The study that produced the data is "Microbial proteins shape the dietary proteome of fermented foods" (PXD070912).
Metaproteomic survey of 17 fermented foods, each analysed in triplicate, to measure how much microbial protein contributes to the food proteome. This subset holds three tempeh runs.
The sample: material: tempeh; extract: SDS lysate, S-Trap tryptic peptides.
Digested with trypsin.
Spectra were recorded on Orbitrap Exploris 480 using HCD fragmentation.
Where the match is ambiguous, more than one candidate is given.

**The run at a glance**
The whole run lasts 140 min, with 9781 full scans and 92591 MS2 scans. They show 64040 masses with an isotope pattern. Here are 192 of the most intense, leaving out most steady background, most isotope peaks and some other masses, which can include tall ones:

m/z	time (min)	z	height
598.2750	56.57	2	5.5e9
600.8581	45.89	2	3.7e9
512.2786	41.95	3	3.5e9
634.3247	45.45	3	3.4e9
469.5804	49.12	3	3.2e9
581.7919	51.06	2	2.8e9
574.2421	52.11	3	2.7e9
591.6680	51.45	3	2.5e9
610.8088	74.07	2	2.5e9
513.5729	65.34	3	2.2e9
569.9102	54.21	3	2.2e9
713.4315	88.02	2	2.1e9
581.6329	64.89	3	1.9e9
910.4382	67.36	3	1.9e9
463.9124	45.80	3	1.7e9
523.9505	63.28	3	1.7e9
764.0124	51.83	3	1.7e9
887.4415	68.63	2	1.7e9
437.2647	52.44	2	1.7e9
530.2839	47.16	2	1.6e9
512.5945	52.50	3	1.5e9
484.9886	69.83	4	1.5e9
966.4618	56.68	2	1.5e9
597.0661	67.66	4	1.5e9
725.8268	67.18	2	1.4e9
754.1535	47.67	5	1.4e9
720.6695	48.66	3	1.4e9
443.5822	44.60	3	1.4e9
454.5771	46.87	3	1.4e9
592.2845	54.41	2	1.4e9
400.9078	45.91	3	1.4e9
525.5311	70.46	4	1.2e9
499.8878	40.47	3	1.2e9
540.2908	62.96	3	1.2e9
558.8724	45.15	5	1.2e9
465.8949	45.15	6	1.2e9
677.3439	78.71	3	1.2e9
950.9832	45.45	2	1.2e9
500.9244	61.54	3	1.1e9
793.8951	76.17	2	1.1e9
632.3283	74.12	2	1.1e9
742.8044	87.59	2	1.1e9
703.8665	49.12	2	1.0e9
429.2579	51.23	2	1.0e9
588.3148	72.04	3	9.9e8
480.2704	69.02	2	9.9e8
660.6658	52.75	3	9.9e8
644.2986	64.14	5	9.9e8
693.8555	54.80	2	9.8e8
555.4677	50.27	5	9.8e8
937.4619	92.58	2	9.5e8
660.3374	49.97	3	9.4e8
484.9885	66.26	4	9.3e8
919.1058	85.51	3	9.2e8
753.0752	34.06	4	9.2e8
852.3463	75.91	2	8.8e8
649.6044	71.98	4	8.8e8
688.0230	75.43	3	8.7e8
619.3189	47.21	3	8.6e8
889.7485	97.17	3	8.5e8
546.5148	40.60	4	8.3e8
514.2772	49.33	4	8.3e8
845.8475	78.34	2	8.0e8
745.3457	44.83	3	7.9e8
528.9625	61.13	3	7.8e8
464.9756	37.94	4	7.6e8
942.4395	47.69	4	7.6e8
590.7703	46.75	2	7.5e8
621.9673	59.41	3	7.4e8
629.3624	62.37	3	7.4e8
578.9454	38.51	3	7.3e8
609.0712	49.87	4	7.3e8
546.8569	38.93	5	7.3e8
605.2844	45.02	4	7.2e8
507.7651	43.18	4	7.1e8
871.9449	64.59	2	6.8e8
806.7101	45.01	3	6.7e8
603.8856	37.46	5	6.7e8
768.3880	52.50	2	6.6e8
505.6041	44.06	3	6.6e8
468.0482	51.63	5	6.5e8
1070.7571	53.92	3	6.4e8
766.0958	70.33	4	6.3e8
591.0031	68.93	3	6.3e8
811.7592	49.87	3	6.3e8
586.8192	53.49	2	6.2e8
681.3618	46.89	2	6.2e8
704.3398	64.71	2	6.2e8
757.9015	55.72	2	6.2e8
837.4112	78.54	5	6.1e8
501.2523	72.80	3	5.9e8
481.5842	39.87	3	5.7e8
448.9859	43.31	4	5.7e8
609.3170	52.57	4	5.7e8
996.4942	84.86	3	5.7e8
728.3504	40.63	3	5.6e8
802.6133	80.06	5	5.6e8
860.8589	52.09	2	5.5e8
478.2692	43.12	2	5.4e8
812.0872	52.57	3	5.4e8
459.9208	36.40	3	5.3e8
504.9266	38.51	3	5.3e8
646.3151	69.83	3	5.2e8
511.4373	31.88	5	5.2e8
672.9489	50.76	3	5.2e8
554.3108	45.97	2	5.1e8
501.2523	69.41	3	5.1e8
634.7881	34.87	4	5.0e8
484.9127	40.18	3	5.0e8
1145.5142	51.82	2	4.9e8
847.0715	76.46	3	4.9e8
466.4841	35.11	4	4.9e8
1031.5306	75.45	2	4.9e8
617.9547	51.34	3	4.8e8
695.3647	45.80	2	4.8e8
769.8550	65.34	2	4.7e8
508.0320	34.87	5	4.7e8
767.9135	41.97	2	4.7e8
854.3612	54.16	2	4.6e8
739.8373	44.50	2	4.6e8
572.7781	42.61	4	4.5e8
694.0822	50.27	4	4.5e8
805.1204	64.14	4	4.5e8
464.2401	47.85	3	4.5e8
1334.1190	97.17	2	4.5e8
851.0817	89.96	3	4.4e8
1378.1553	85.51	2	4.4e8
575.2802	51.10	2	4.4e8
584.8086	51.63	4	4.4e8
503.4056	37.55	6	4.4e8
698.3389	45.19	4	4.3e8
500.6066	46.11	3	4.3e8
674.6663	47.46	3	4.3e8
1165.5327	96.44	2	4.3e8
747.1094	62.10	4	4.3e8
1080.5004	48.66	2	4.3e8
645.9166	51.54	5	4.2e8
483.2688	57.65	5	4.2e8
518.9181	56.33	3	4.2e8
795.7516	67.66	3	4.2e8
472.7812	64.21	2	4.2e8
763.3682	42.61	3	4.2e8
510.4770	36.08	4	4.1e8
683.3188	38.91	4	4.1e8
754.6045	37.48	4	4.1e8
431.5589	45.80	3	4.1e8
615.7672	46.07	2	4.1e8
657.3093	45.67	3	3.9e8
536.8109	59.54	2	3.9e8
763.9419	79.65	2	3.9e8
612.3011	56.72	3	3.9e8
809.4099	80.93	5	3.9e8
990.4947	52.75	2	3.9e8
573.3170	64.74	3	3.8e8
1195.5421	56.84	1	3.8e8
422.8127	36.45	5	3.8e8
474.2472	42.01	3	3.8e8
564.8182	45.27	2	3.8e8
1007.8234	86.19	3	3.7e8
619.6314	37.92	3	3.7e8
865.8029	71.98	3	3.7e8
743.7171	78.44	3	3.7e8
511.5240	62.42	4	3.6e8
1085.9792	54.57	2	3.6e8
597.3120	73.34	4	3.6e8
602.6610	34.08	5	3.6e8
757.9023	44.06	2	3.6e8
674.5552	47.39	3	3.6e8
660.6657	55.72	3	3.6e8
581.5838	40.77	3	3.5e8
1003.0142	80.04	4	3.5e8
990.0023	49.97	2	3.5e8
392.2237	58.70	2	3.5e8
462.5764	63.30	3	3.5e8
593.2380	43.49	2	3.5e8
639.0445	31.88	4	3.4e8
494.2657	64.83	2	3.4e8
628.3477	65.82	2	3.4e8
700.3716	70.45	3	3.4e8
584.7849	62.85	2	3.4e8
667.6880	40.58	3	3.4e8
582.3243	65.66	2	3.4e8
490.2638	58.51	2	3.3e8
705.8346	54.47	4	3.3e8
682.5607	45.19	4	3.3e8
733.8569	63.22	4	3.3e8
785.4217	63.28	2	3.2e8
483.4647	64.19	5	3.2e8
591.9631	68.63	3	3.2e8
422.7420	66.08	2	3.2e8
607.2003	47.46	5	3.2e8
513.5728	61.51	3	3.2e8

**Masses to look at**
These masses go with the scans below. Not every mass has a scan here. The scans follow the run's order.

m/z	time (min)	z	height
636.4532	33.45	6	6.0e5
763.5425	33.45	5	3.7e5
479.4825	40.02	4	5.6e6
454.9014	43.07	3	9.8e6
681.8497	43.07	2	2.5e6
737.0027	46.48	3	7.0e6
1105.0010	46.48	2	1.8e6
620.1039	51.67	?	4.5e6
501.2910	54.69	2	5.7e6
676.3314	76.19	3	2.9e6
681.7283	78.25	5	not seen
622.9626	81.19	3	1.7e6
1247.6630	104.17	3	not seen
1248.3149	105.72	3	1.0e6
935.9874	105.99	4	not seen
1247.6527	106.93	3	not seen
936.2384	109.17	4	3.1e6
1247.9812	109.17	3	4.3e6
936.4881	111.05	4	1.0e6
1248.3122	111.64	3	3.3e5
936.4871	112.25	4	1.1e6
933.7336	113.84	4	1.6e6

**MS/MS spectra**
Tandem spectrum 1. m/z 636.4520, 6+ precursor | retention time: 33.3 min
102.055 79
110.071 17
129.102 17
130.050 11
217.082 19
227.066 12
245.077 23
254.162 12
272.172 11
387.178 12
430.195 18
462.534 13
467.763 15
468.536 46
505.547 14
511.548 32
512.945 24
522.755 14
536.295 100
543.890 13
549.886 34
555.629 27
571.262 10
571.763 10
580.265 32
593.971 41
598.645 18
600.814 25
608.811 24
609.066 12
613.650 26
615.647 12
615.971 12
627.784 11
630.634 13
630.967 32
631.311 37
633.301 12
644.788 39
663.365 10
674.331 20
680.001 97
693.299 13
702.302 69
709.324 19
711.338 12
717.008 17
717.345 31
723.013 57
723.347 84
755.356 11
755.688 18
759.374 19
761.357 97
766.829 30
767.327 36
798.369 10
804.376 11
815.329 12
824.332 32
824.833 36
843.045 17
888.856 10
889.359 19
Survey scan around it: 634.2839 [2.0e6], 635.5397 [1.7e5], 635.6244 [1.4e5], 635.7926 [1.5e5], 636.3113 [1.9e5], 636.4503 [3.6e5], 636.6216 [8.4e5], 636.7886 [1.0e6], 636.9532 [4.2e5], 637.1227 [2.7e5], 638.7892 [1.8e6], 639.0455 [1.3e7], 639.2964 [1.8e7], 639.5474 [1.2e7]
First choice: RPSHGKHEDDEDEDEEEDQPRPDHPPQRPSRP, 90%
Fragment matches: 102.06 -> E immonium, 110.07 -> H immonium, 217.08 -> ED-CO internal, 227.07 -> ED-H2O internal, 245.08 -> ED internal, 254.16 -> b2, 272.17 -> y2, 387.18 -> b10+++, 430.20 -> b11+++, 467.76 -> y8++, 468.54 -> b12+++, 511.55 -> b13+++, 512.95 -> y13+++, 522.76 -> b9++, 536.30 -> y9++, 549.89 -> b14+++, 555.63 -> y14+++, 571.26 -> b10-H2O++, 571.76 -> b10-H2O++ 13C, 580.27 -> b10++, 593.97 -> y15+++, 644.79 -> b11++, 663.37 -> b6, 680.00 -> y17+++, 693.30 -> b12-H2O++, 702.30 -> b12++, 723.01 -> y18+++, 723.35 -> y18+++ 13C, 761.36 -> y19+++, 766.83 -> b13++, 767.33 -> b13++ 13C, 804.38 -> y20+++, 815.33 -> b14-H2O++, 824.33 -> b14++, 824.83 -> b14++ 13C, 888.86 -> b15++, 889.36 -> b15++ 13C

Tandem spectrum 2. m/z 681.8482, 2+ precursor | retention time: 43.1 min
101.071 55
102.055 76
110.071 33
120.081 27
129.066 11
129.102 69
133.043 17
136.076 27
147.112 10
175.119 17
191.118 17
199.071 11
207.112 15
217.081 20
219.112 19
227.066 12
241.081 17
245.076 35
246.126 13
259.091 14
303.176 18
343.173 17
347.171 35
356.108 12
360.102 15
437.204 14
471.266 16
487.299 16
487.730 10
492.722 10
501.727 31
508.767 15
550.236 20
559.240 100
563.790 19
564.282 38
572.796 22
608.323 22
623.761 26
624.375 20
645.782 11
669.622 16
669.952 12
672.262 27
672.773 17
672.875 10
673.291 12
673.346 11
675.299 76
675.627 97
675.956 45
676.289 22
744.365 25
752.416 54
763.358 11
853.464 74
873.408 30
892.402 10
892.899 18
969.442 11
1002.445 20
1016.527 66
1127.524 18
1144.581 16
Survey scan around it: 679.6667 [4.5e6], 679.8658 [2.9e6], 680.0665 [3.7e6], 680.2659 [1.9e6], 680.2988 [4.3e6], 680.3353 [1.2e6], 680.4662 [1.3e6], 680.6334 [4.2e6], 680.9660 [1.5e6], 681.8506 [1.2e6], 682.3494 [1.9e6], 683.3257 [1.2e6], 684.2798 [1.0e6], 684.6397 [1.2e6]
First choice: FAQYTGAHAIAGR, 99%
Fragment matches: 101.07 -> Q immonium, 110.07 -> H immonium, 120.08 -> F immonium, 136.08 -> Y immonium, 175.12 -> y1, 191.12 -> a2, 219.11 -> b2, 303.18 -> y3, 347.17 -> b3, 487.30 -> y5, 508.77 -> y10++, 563.79 -> y11-H2O++, 564.28 -> y11-NH3++, 572.80 -> y11++, 752.42 -> y8, 853.46 -> y9, 1016.53 -> y10, 1144.58 -> y11

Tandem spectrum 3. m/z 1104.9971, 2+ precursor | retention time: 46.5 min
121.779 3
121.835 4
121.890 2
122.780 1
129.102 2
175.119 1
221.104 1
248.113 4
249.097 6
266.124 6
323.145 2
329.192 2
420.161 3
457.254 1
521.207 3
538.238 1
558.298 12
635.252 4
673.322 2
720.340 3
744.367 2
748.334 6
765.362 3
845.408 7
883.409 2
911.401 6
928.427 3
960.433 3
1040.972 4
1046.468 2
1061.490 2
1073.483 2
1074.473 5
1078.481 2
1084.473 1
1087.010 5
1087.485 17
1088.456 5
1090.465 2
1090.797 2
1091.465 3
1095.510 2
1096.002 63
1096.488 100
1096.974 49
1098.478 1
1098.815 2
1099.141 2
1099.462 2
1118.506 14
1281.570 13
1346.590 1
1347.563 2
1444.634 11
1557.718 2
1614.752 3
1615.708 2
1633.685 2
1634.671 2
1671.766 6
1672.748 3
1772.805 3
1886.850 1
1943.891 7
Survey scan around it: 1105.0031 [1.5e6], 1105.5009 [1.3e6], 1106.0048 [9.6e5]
First choice: QHGNTGGLYYGTDTADTGAGPR, 99%
Fragment matches: 175.12 -> y1, 248.11 -> b2-H2O, 249.10 -> b2-NH3, 266.12 -> b2, 323.15 -> b3, 329.19 -> y3, 420.16 -> b4-NH3, 457.25 -> y5, 521.21 -> b5-NH3, 538.24 -> b5, 558.30 -> y6, 635.25 -> b7-NH3, 673.32 -> y7, 744.37 -> y8, 748.33 -> b8-NH3, 765.36 -> b8, 845.41 -> y9, 911.40 -> b9-NH3, 928.43 -> b9, 960.43 -> y10, 1040.97 -> y21++, 1061.49 -> y11, 1073.48 -> b10-H2O, 1074.47 -> b10-NH3, 1096.00 -> parent-H2O++, 1096.49 -> parent-NH3++, 1118.51 -> y12, 1281.57 -> y13, 1346.59 -> b13-H2O, 1347.56 -> b13-NH3, 1444.63 -> y14, 1557.72 -> y15, 1614.75 -> y16, 1633.69 -> b16-H2O, 1634.67 -> b16-NH3, 1671.77 -> y17, 1772.81 -> y18, 1886.85 -> y19, 1943.89 -> y20

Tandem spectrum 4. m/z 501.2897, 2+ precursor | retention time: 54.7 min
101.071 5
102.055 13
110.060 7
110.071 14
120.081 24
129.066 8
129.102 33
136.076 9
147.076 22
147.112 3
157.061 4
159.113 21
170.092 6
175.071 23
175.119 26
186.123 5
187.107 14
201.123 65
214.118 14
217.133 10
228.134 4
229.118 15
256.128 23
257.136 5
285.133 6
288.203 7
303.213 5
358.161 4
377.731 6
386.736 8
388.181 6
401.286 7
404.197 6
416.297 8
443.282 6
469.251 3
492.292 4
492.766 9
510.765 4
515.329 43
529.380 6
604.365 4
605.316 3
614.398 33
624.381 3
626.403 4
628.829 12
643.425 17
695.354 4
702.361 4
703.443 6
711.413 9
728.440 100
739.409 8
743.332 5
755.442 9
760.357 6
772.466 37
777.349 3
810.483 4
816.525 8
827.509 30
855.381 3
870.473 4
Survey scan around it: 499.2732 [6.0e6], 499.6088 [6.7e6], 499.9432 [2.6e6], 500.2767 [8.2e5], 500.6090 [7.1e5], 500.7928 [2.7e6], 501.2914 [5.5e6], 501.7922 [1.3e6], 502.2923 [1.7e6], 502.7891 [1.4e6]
First choice: SSVNVNLIR, 99%
Fragment matches: 147.08 -> a2, 157.06 -> b2-H2O, 159.11 -> SV-CO internal, 175.07 -> b2, 175.12 -> y1, 186.12 -> VN-CO internal, 187.11 -> SV internal, 214.12 -> VN internal, 228.13 -> NL internal, 256.13 -> b3-H2O, 288.20 -> y2, 388.18 -> b4, 401.29 -> y3, 515.33 -> y4, 614.40 -> y5, 711.41 -> y6-NH3, 728.44 -> y6, 810.48 -> y7-NH3, 827.51 -> y7

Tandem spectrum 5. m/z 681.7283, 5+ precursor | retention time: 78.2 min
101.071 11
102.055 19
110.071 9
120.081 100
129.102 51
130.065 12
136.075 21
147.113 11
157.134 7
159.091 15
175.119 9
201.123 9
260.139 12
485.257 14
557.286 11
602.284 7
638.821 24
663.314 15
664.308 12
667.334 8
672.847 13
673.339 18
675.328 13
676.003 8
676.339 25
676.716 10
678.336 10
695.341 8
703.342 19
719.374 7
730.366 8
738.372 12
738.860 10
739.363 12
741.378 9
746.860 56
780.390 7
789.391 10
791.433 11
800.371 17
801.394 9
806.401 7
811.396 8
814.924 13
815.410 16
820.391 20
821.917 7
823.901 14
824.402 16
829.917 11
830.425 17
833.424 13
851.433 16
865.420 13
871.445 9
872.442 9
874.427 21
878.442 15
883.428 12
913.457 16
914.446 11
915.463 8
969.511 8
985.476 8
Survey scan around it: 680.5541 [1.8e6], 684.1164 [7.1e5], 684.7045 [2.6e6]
First choice: FSKN[+0.9840]GQPIYHFVGTSTFSEYTVLHEGC[+57.0215]VAK, 80%; alternatively FSKNGQ[+0.9840]PIYHFVGTSTFSEYTVLHEGC[+57.0215]VAK, 5%
The fragments leave the site open.
Fragment matches for the leading candidate: 101.07 -> Q immonium, 102.06 -> E immonium, 110.07 -> H immonium, 120.08 -> F immonium, 129.10 -> y1-H2O, 136.08 -> Y immonium, 147.11 -> y1, 201.12 -> y2-NH3, 557.29 -> y10++, 638.82 -> y11++, 663.31 -> b6, 703.34 -> y12++, 738.86 -> b13++, 739.36 -> b13++ 13C, 746.86 -> y13++, 780.39 -> b14-H2O++, 789.39 -> b14++, 800.37 -> y7, 811.40 -> y14-H2O++, 820.39 -> y14++, 823.90 -> b15-H2O++, 824.40 -> b15-NH3++, 874.43 -> b16-H2O++, 883.43 -> b16++, 913.46 -> y8

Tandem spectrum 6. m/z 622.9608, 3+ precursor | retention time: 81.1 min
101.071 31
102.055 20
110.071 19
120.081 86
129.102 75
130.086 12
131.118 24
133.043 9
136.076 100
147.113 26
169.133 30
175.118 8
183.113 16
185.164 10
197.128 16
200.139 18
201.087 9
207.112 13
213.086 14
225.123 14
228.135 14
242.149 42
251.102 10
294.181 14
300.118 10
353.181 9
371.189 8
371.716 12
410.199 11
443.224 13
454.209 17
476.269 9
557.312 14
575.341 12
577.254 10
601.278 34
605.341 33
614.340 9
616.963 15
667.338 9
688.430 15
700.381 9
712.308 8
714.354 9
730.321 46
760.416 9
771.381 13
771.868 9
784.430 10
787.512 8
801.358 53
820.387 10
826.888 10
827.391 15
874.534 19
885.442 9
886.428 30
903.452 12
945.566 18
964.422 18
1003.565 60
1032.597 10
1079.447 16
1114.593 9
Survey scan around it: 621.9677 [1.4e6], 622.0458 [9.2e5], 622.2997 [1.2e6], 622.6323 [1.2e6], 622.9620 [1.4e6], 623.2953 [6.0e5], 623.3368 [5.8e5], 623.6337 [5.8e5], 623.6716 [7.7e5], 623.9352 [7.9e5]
First choice: QVVKDFADYAEFC[+57.0215]FK, 99%
Fragment matches: 101.07 -> a1, 102.06 -> E immonium, 120.08 -> F immonium, 129.10 -> y1-H2O, 130.09 -> y1-NH3, 133.04 -> C(cam) immonium, 136.08 -> Y immonium, 147.11 -> y1, 200.14 -> a2, 201.09 -> AE internal, 228.14 -> b2, 294.18 -> y2, 443.22 -> b8-H2O++, 454.21 -> y3, 601.28 -> y4, 616.96 -> parent-H2O+++, 712.31 -> y5-H2O, 730.32 -> y5, 801.36 -> y6, 885.44 -> b8-H2O, 886.43 -> b8-NH3, 903.45 -> b8, 964.42 -> y7, 1079.45 -> y8

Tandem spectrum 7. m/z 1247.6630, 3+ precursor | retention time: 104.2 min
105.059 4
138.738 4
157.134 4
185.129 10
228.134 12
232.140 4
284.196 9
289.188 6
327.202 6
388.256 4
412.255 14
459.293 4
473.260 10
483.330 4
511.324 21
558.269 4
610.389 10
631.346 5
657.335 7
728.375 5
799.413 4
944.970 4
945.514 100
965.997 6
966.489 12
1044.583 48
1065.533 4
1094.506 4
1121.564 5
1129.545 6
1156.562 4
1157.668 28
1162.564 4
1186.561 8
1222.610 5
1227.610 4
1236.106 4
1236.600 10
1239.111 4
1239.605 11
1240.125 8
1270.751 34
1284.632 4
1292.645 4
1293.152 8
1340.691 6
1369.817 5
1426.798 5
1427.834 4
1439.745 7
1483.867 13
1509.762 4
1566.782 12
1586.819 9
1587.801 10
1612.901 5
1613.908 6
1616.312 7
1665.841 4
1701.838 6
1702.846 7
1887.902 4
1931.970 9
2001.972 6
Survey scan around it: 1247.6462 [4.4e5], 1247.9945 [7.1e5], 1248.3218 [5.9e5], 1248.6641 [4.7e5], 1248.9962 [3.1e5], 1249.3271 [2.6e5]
First choice: ALVQVVNC[+57.0215]NGERVFDGELQEGGVLIVPQNFAVAAK, 90%
Fragment matches: 157.13 -> a2, 185.13 -> b2, 228.13 -> VQ internal, 284.20 -> b3, 289.19 -> y3, 327.20 -> VQV internal, 388.26 -> y4, 412.26 -> b4, 459.29 -> y5, 473.26 -> y9++, 483.33 -> a5, 511.32 -> b5, 558.27 -> PQNFA internal, 610.39 -> b6, 657.34 -> PQNFAV internal, 945.51 -> y9, 1044.58 -> y10, 1129.55 -> b20++, 1157.67 -> y11, 1186.56 -> b22++, 1236.11 -> b23++, 1236.60 -> b23++ 13C, 1270.75 -> y12, 1292.65 -> b24++, 1293.15 -> b24++ 13C, 1369.82 -> y13, 1439.75 -> b13, 1483.87 -> y15, 1586.82 -> b14, 1612.90 -> y16, 1613.91 -> y16 13C, 1701.84 -> b15, 1702.85 -> b15 13C, 1887.90 -> b17

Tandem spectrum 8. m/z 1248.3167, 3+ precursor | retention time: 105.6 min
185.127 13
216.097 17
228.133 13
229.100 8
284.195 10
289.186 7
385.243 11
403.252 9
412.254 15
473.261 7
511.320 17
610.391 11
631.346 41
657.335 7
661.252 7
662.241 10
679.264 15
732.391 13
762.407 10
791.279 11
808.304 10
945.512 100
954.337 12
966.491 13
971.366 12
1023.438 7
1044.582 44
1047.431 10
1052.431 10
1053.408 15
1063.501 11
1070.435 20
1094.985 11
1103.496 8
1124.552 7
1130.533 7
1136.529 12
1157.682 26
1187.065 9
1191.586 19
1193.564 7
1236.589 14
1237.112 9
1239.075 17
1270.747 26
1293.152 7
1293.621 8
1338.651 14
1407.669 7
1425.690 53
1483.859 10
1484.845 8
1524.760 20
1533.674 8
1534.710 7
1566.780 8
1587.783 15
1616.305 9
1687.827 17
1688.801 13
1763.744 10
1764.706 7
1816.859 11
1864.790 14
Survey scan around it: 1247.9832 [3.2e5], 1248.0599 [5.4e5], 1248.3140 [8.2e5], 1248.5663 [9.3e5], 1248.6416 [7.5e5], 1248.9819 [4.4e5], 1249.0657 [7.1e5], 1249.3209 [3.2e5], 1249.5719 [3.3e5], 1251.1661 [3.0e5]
First choice: ALVQVVN[+0.9840]C[+57.0215]NGERVFDGELQEGGVLIVPQNFAVAAK as its M+1 isotope, 85%
Fragment matches: 185.13 -> b2, 284.20 -> b3, 289.19 -> y3, 412.25 -> b4, 473.26 -> y9++, 511.32 -> b5, 610.39 -> b6, 657.34 -> PQNFAV internal, 945.51 -> y9, 1044.58 -> y10, 1187.07 -> b22++, 1236.59 -> b23++, 1270.75 -> y12, 1293.15 -> b24++, 1483.86 -> y15, 1566.78 -> y29++, 1587.78 -> b14, 1616.31 -> y30++

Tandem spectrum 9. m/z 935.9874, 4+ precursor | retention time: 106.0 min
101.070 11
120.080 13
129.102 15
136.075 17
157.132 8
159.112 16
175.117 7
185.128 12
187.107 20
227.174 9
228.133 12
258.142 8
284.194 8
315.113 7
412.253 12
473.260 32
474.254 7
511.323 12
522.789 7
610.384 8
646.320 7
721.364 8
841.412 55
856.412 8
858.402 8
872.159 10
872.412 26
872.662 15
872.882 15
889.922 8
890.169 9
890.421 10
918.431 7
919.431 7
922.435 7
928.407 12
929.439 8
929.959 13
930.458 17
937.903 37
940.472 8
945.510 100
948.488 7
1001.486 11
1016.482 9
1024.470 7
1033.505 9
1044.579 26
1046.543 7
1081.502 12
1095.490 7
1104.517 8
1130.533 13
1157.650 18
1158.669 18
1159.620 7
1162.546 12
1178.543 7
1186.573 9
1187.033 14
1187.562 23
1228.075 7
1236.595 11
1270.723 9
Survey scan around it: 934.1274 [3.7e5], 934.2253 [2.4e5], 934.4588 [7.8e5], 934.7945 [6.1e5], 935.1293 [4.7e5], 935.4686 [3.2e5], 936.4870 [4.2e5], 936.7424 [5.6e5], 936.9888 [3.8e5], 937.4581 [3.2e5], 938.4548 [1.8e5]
The same neutral mass as scan 7, at another charge, but 2 min later. Recurring here: that scan's b4, b5, b6, b22++, y9, y9++, y10 and y11.
First choice: ALVQVVNC[+57.0215]NGERVFDGELQEGGVLIVPQNFAVAAK, 90%
Fragment matches: 101.07 -> Q immonium, 120.08 -> F immonium, 129.10 -> y1-H2O, 157.13 -> a2, 185.13 -> b2, 284.19 -> b3, 412.25 -> b4, 473.26 -> y9++, 511.32 -> b5, 522.79 -> y10++, 610.38 -> b6, 945.51 -> y9, 1044.58 -> y10, 1157.65 -> y11, 1186.57 -> b22++

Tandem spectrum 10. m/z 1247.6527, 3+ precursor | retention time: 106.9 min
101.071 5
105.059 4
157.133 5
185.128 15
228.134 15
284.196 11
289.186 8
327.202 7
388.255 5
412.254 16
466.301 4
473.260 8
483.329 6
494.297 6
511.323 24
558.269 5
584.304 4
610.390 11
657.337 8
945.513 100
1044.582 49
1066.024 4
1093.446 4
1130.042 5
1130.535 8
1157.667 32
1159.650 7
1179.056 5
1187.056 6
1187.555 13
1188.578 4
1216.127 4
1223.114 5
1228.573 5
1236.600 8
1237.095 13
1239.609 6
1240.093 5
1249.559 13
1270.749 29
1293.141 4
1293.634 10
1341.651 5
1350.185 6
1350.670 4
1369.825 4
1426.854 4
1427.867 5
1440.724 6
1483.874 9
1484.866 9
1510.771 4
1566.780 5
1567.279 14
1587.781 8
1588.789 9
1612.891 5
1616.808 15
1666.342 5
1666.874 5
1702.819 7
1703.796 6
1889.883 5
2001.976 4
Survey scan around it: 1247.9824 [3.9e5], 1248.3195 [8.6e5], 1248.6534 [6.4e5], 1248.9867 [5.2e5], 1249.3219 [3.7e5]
The same neutral mass as scan 9, at another charge. The peaks in common include that scan's b3, b4, b5, b6, y9, y9++, y10 and y11.
First choice: ALVQVVNC[+57.0215]NGERVFDGELQEGGVLIVPQNFAVAAK, 90%
Fragment matches: 101.07 -> Q immonium, 157.13 -> a2, 185.13 -> b2, 228.13 -> VQ internal, 284.20 -> b3, 289.19 -> y3, 327.20 -> VQV internal, 388.26 -> y4, 412.25 -> b4, 473.26 -> y9++, 483.33 -> a5, 494.30 -> b5-NH3, 511.32 -> b5, 558.27 -> PQNFA internal, 610.39 -> b6, 657.34 -> PQNFAV internal, 945.51 -> y9, 1044.58 -> y10, 1157.67 -> y11, 1270.75 -> y12, 1369.83 -> y13, 1483.87 -> y15, 1484.87 -> y15 13C, 1612.89 -> y16

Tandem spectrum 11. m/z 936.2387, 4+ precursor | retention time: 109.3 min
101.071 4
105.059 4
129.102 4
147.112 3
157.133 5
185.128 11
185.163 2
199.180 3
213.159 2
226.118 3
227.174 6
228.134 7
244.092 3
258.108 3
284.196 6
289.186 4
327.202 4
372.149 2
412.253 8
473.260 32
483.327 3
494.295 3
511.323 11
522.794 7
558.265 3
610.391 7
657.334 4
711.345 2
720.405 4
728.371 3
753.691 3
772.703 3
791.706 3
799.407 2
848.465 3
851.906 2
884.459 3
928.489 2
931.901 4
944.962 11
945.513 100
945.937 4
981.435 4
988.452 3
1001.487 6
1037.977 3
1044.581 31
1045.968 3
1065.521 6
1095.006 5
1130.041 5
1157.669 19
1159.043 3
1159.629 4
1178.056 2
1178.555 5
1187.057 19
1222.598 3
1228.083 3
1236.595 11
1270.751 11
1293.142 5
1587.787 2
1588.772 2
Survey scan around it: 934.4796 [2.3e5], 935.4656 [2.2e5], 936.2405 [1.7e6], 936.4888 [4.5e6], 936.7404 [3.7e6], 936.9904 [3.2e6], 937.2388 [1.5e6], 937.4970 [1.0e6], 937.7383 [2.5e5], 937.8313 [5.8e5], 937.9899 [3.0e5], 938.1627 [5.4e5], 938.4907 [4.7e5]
Relative to scan 7, the neutral mass is about 0.96 Da heavier. Recurring here: that scan's b5, b6, y3, y9, y9++, y10, y11 and y12. Shifted by that mass, divided by the ion's charge: that scan's b14 to 1587.79, b20++ to 1130.04, b22++ to 1187.06, b23++ to 1236.60, b24++ to 1293.14.
First choice: ALVQVVNC[+57.0215]N[+0.9840]GERVFDGELQEGGVLIVPQNFAVAAK, 85%
Fragment matches: 101.07 -> Q immonium, 129.10 -> y1-H2O, 147.11 -> y1, 157.13 -> a2, 185.13 -> b2, 185.16 -> LV-CO internal, 199.18 -> LI-CO internal, 213.16 -> LV internal, 226.12 -> PQ internal, 227.17 -> LI internal, 228.13 -> VQ internal, 244.09 -> EGG internal, 258.11 -> QE internal, 284.20 -> b3, 289.19 -> y3, 327.20 -> VQV internal, 372.15 -> QEGG internal, 412.25 -> b4, 473.26 -> y9++, 483.33 -> a5, 494.30 -> b5-NH3, 511.32 -> b5, 522.79 -> y10++, 558.27 -> PQNFA internal, 610.39 -> b6, 657.33 -> PQNFAV internal, 720.41 -> y7, 848.47 -> y8, 851.91 -> b15++, 884.46 -> b8, 928.49 -> y9-NH3, 945.51 -> y9, 1001.49 -> b18++, 1044.58 -> y10, 1065.52 -> b19++, 1130.04 -> b20++, 1157.67 -> y11, 1178.06 -> b22-H2O++, 1178.56 -> b22-NH3++, 1187.06 -> b22++, 1228.08 -> b23-NH3++, 1236.60 -> b23++, 1270.75 -> y12, 1293.14 -> b24++, 1587.79 -> b14

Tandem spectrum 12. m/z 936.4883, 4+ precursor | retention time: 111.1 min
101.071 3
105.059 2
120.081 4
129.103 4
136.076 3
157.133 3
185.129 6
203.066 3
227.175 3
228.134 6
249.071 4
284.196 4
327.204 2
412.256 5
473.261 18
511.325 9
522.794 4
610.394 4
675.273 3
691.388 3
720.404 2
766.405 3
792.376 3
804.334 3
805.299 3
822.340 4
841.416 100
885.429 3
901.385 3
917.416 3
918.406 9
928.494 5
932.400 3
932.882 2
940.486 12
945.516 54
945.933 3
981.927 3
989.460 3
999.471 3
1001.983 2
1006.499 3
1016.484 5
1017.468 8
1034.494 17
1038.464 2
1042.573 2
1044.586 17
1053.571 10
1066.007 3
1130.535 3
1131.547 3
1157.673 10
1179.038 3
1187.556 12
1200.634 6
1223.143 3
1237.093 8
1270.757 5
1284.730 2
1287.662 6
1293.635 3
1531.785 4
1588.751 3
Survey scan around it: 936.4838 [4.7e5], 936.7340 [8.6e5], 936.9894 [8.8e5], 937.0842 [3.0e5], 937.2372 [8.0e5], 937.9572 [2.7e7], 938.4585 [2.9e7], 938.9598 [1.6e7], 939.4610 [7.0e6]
Compared with scan 11, the neutral mass is about 1.00 Da heavier. Recurring here: scan 11's b6, y7, y9, y9++, y10, y10++, y11 and y12. Moved by the same mass, divided by the ion's charge: scan 11's b18++ to 1001.98, b19++ to 1066.01, b20++ to 1130.54, b22++ to 1187.56, b23++ to 1237.09.
First choice: ALVQVVN[+0.9840]C[+57.0215]N[+0.9840]GERVFDGELQEGGVLIVPQNFAVAAK, 70%
Fragment matches: 101.07 -> Q immonium, 120.08 -> F immonium, 129.10 -> y1-H2O, 157.13 -> a2, 185.13 -> b2, 227.18 -> LI internal, 228.13 -> VQ internal, 284.20 -> b3, 327.20 -> VQV internal, 412.26 -> b4, 473.26 -> y9++, 511.33 -> b5, 522.79 -> y10++, 610.39 -> b6, 720.40 -> y7, 928.49 -> y9-NH3, 945.52 -> y9, 1001.98 -> b18++, 1044.59 -> y10, 1066.01 -> b19++, 1130.54 -> b20++, 1157.67 -> y11, 1179.04 -> b22-NH3++, 1187.56 -> b22++, 1237.09 -> b23++, 1270.76 -> y12, 1293.64 -> b24++

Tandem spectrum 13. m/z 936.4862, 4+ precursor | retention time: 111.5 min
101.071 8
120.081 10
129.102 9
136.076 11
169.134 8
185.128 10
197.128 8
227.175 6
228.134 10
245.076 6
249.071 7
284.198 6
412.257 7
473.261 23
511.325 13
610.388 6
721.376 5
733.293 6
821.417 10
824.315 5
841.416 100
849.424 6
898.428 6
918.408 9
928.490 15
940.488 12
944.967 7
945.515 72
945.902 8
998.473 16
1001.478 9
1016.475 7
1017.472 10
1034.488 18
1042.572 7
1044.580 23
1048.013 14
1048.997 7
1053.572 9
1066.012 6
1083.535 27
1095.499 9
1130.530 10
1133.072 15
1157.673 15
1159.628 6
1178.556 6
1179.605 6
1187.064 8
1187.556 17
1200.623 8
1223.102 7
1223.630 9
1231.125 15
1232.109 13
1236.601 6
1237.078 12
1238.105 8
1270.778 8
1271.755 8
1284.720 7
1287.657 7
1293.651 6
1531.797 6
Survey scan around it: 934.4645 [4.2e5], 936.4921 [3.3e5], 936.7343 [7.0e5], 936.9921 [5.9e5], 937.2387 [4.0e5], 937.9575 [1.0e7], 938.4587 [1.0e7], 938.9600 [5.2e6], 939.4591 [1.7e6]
Compared with scan 11, this peptide measures about 0.99 Da heavier. The peaks in common include that scan's b3, b4, b5, b6, y9, y9++, y10 and y11. Shifted by that mass, divided by the ion's charge: that scan's b19++ to 1066.01, b20++ to 1130.53, b22++ to 1187.56, b23++ to 1237.08.
First choice: ALVQVVN[+0.9840]C[+57.0215]N[+0.9840]GERVFDGELQEGGVLIVPQNFAVAAK, 50%; alternatively ALVQVVNC[+57.0215]N[+0.9840]GERVFDGELQ[+0.9840]EGGVLIVPQNFAVAAK, 25%; alternatively ALVQVVN[+0.9840]C[+57.0215]NGERVFDGELQEGGVLIVPQNFAVAAK as its M+1 isotope, 5%
Fragment matches for the leading candidate: 101.07 -> Q immonium, 120.08 -> F immonium, 129.10 -> y1-H2O, 185.13 -> b2, 284.20 -> b3, 412.26 -> b4, 473.26 -> y9++, 511.33 -> b5, 610.39 -> b6, 928.49 -> y9-NH3, 945.52 -> y9, 1044.58 -> y10, 1066.01 -> b19++, 1130.53 -> b20++, 1157.67 -> y11, 1178.56 -> b22-H2O++, 1187.56 -> b22++, 1237.08 -> b23++

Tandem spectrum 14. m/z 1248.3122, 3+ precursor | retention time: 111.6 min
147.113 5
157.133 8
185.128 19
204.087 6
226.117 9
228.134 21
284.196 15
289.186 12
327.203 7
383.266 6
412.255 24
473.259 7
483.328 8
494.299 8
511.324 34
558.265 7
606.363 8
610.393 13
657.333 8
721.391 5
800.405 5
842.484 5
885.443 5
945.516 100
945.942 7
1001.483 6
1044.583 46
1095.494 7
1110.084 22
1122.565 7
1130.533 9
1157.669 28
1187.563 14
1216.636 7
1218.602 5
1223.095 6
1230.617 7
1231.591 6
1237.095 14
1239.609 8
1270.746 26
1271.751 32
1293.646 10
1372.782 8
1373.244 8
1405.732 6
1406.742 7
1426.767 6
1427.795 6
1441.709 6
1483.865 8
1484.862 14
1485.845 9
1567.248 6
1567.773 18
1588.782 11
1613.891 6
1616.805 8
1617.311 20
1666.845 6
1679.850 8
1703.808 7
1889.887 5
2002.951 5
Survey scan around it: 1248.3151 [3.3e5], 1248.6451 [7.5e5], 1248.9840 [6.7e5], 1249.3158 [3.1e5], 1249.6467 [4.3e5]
Compared with scan 11, the neutral mass is about 0.99 Da heavier. Recurring here: scan 11's b6, y1, y3, y9, y9++, y10, y11 and y12. Moved by the same mass, divided by the ion's charge: scan 11's b8 to 885.44, b14 to 1588.78, b20++ to 1130.53, b22++ to 1187.56, b23++ to 1237.10.
First choice: ALVQVVN[+0.9840]C[+57.0215]N[+0.9840]GERVFDGELQEGGVLIVPQNFAVAAK, 99%
Fragment matches: 147.11 -> y1, 157.13 -> a2, 185.13 -> b2, 226.12 -> PQ internal, 228.13 -> VQ internal, 284.20 -> b3, 289.19 -> y3, 327.20 -> VQV internal, 383.27 -> GVLI internal, 412.26 -> b4, 473.26 -> y9++, 483.33 -> a5, 494.30 -> b5-NH3, 511.32 -> b5, 558.27 -> PQNFA internal, 606.36 -> y6, 610.39 -> b6, 657.33 -> PQNFAV internal, 885.44 -> b8, 945.52 -> y9, 1044.58 -> y10, 1130.53 -> b20++, 1157.67 -> y11, 1187.56 -> b22++, 1237.10 -> b23++, 1270.75 -> y12, 1271.75 -> y12 13C, 1293.65 -> b24++, 1441.71 -> b13, 1483.87 -> y15, 1484.86 -> y15 13C, 1567.25 -> y29++, 1588.78 -> b14, 1616.81 -> y30++, 1617.31 -> y30++ 13C, 1703.81 -> b15, 1889.89 -> b17, 2002.95 -> b18

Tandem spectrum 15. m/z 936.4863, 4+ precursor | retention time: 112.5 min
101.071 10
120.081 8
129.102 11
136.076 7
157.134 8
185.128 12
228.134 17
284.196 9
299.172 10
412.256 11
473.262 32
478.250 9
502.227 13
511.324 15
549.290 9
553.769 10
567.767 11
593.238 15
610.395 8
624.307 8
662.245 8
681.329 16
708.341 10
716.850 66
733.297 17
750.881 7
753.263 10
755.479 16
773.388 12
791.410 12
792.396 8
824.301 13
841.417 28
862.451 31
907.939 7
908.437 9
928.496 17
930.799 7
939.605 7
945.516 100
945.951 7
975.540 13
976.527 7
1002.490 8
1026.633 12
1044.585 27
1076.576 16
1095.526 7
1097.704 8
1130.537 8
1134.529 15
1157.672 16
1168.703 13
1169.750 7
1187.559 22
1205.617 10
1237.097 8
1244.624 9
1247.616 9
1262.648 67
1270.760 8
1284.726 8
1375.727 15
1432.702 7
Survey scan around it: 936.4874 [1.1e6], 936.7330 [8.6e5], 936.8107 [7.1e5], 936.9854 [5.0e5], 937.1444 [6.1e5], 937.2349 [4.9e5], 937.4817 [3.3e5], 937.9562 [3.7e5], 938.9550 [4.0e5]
First choice: ALVQVVN[+0.9840]C[+57.0215]N[+0.9840]GERVFDGELQEGGVLIVPQNFAVAAK, 40%; alternatively ALVQVVNC[+57.0215]N[+0.9840]GERVFDGELQEGGVLIVPQNFAVAAK as its M+1 isotope, 20%; alternatively ALVQVVNC[+57.0215]N[+0.9840]GERVFDGELQ[+0.9840]EGGVLIVPQNFAVAAK, 15%
Fragment matches for the leading candidate: 101.07 -> Q immonium, 120.08 -> F immonium, 129.10 -> y1-H2O, 157.13 -> a2, 185.13 -> b2, 284.20 -> b3, 412.26 -> b4, 473.26 -> y9++, 511.32 -> b5, 610.40 -> b6, 928.50 -> y9-NH3, 945.52 -> y9, 1044.59 -> y10, 1130.54 -> b20++, 1157.67 -> y11, 1187.56 -> b22++, 1237.10 -> b23++, 1270.76 -> y12

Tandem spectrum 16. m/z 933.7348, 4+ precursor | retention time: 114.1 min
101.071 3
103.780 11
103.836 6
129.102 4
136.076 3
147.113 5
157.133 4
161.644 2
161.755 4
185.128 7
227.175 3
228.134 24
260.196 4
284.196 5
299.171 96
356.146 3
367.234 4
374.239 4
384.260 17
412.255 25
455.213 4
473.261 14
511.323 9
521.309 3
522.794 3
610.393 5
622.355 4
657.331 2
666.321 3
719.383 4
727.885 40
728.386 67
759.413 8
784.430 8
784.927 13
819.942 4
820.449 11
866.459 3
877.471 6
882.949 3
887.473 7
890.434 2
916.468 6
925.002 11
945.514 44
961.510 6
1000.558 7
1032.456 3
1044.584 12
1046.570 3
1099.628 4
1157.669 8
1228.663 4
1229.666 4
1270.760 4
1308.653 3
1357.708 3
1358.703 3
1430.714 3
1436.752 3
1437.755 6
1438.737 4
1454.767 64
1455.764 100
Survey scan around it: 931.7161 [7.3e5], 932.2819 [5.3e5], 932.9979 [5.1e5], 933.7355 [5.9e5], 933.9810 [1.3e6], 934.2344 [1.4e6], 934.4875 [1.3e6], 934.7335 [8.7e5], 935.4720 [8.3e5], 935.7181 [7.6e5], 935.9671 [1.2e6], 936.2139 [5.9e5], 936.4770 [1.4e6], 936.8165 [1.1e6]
First choice: ALVQVVNC[+47.9847]NGERVFDGELQEGGVLIVPQNFAVAAK, 35%
Fragment matches: 101.07 -> Q immonium, 129.10 -> y1-H2O, 147.11 -> y1, 157.13 -> a2, 185.13 -> b2, 284.20 -> b3, 384.26 -> a4, 412.26 -> b4, 473.26 -> y9++, 511.32 -> b5, 522.79 -> y10++, 610.39 -> b6, 666.32 -> b12++, 945.51 -> y9, 1044.58 -> y10, 1157.67 -> y11, 1270.76 -> y12, 1430.71 -> b13

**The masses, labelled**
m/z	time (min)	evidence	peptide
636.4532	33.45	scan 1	RPSHGKHEDDEDEDEEEDQPRPDHPPQRPSRP
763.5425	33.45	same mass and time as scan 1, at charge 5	RPSHGKHEDDEDEDEEEDQPRPDHPPQRPSRP
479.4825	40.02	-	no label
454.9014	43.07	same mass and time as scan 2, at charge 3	FAQYTGAHAIAGR
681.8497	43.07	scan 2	FAQYTGAHAIAGR
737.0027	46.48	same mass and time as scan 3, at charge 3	QHGNTGGLYYGTDTADTGAGPR
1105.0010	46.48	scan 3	QHGNTGGLYYGTDTADTGAGPR
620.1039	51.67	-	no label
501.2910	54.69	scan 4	SSVNVNLIR
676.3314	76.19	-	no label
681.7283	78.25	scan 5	FSKN[+0.9840]GQPIYHFVGTSTFSEYTVLHEGC[+57.0215]VAK (site uncertain)
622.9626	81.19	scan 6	QVVKDFADYAEFC[+57.0215]FK
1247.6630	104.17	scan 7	ALVQVVNC[+57.0215]NGERVFDGELQEGGVLIVPQNFAVAAK
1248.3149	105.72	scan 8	ALVQVVN[+0.9840]C[+57.0215]NGERVFDGELQEGGVLIVPQNFAVAAK as its M+1 isotope
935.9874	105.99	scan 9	ALVQVVNC[+57.0215]NGERVFDGELQEGGVLIVPQNFAVAAK
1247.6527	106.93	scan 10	ALVQVVNC[+57.0215]NGERVFDGELQEGGVLIVPQNFAVAAK
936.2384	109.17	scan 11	ALVQVVNC[+57.0215]N[+0.9840]GERVFDGELQEGGVLIVPQNFAVAAK
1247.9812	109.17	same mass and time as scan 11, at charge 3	ALVQVVNC[+57.0215]N[+0.9840]GERVFDGELQEGGVLIVPQNFAVAAK
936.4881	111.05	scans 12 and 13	ALVQVVN[+0.9840]C[+57.0215]N[+0.9840]GERVFDGELQEGGVLIVPQNFAVAAK (uncertain)
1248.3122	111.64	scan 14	ALVQVVN[+0.9840]C[+57.0215]N[+0.9840]GERVFDGELQEGGVLIVPQNFAVAAK
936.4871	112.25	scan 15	ALVQVVN[+0.9840]C[+57.0215]N[+0.9840]GERVFDGELQEGGVLIVPQNFAVAAK (only a guess)
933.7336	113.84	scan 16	ALVQVVNC[+47.9847]NGERVFDGELQEGGVLIVPQNFAVAAK (only a guess)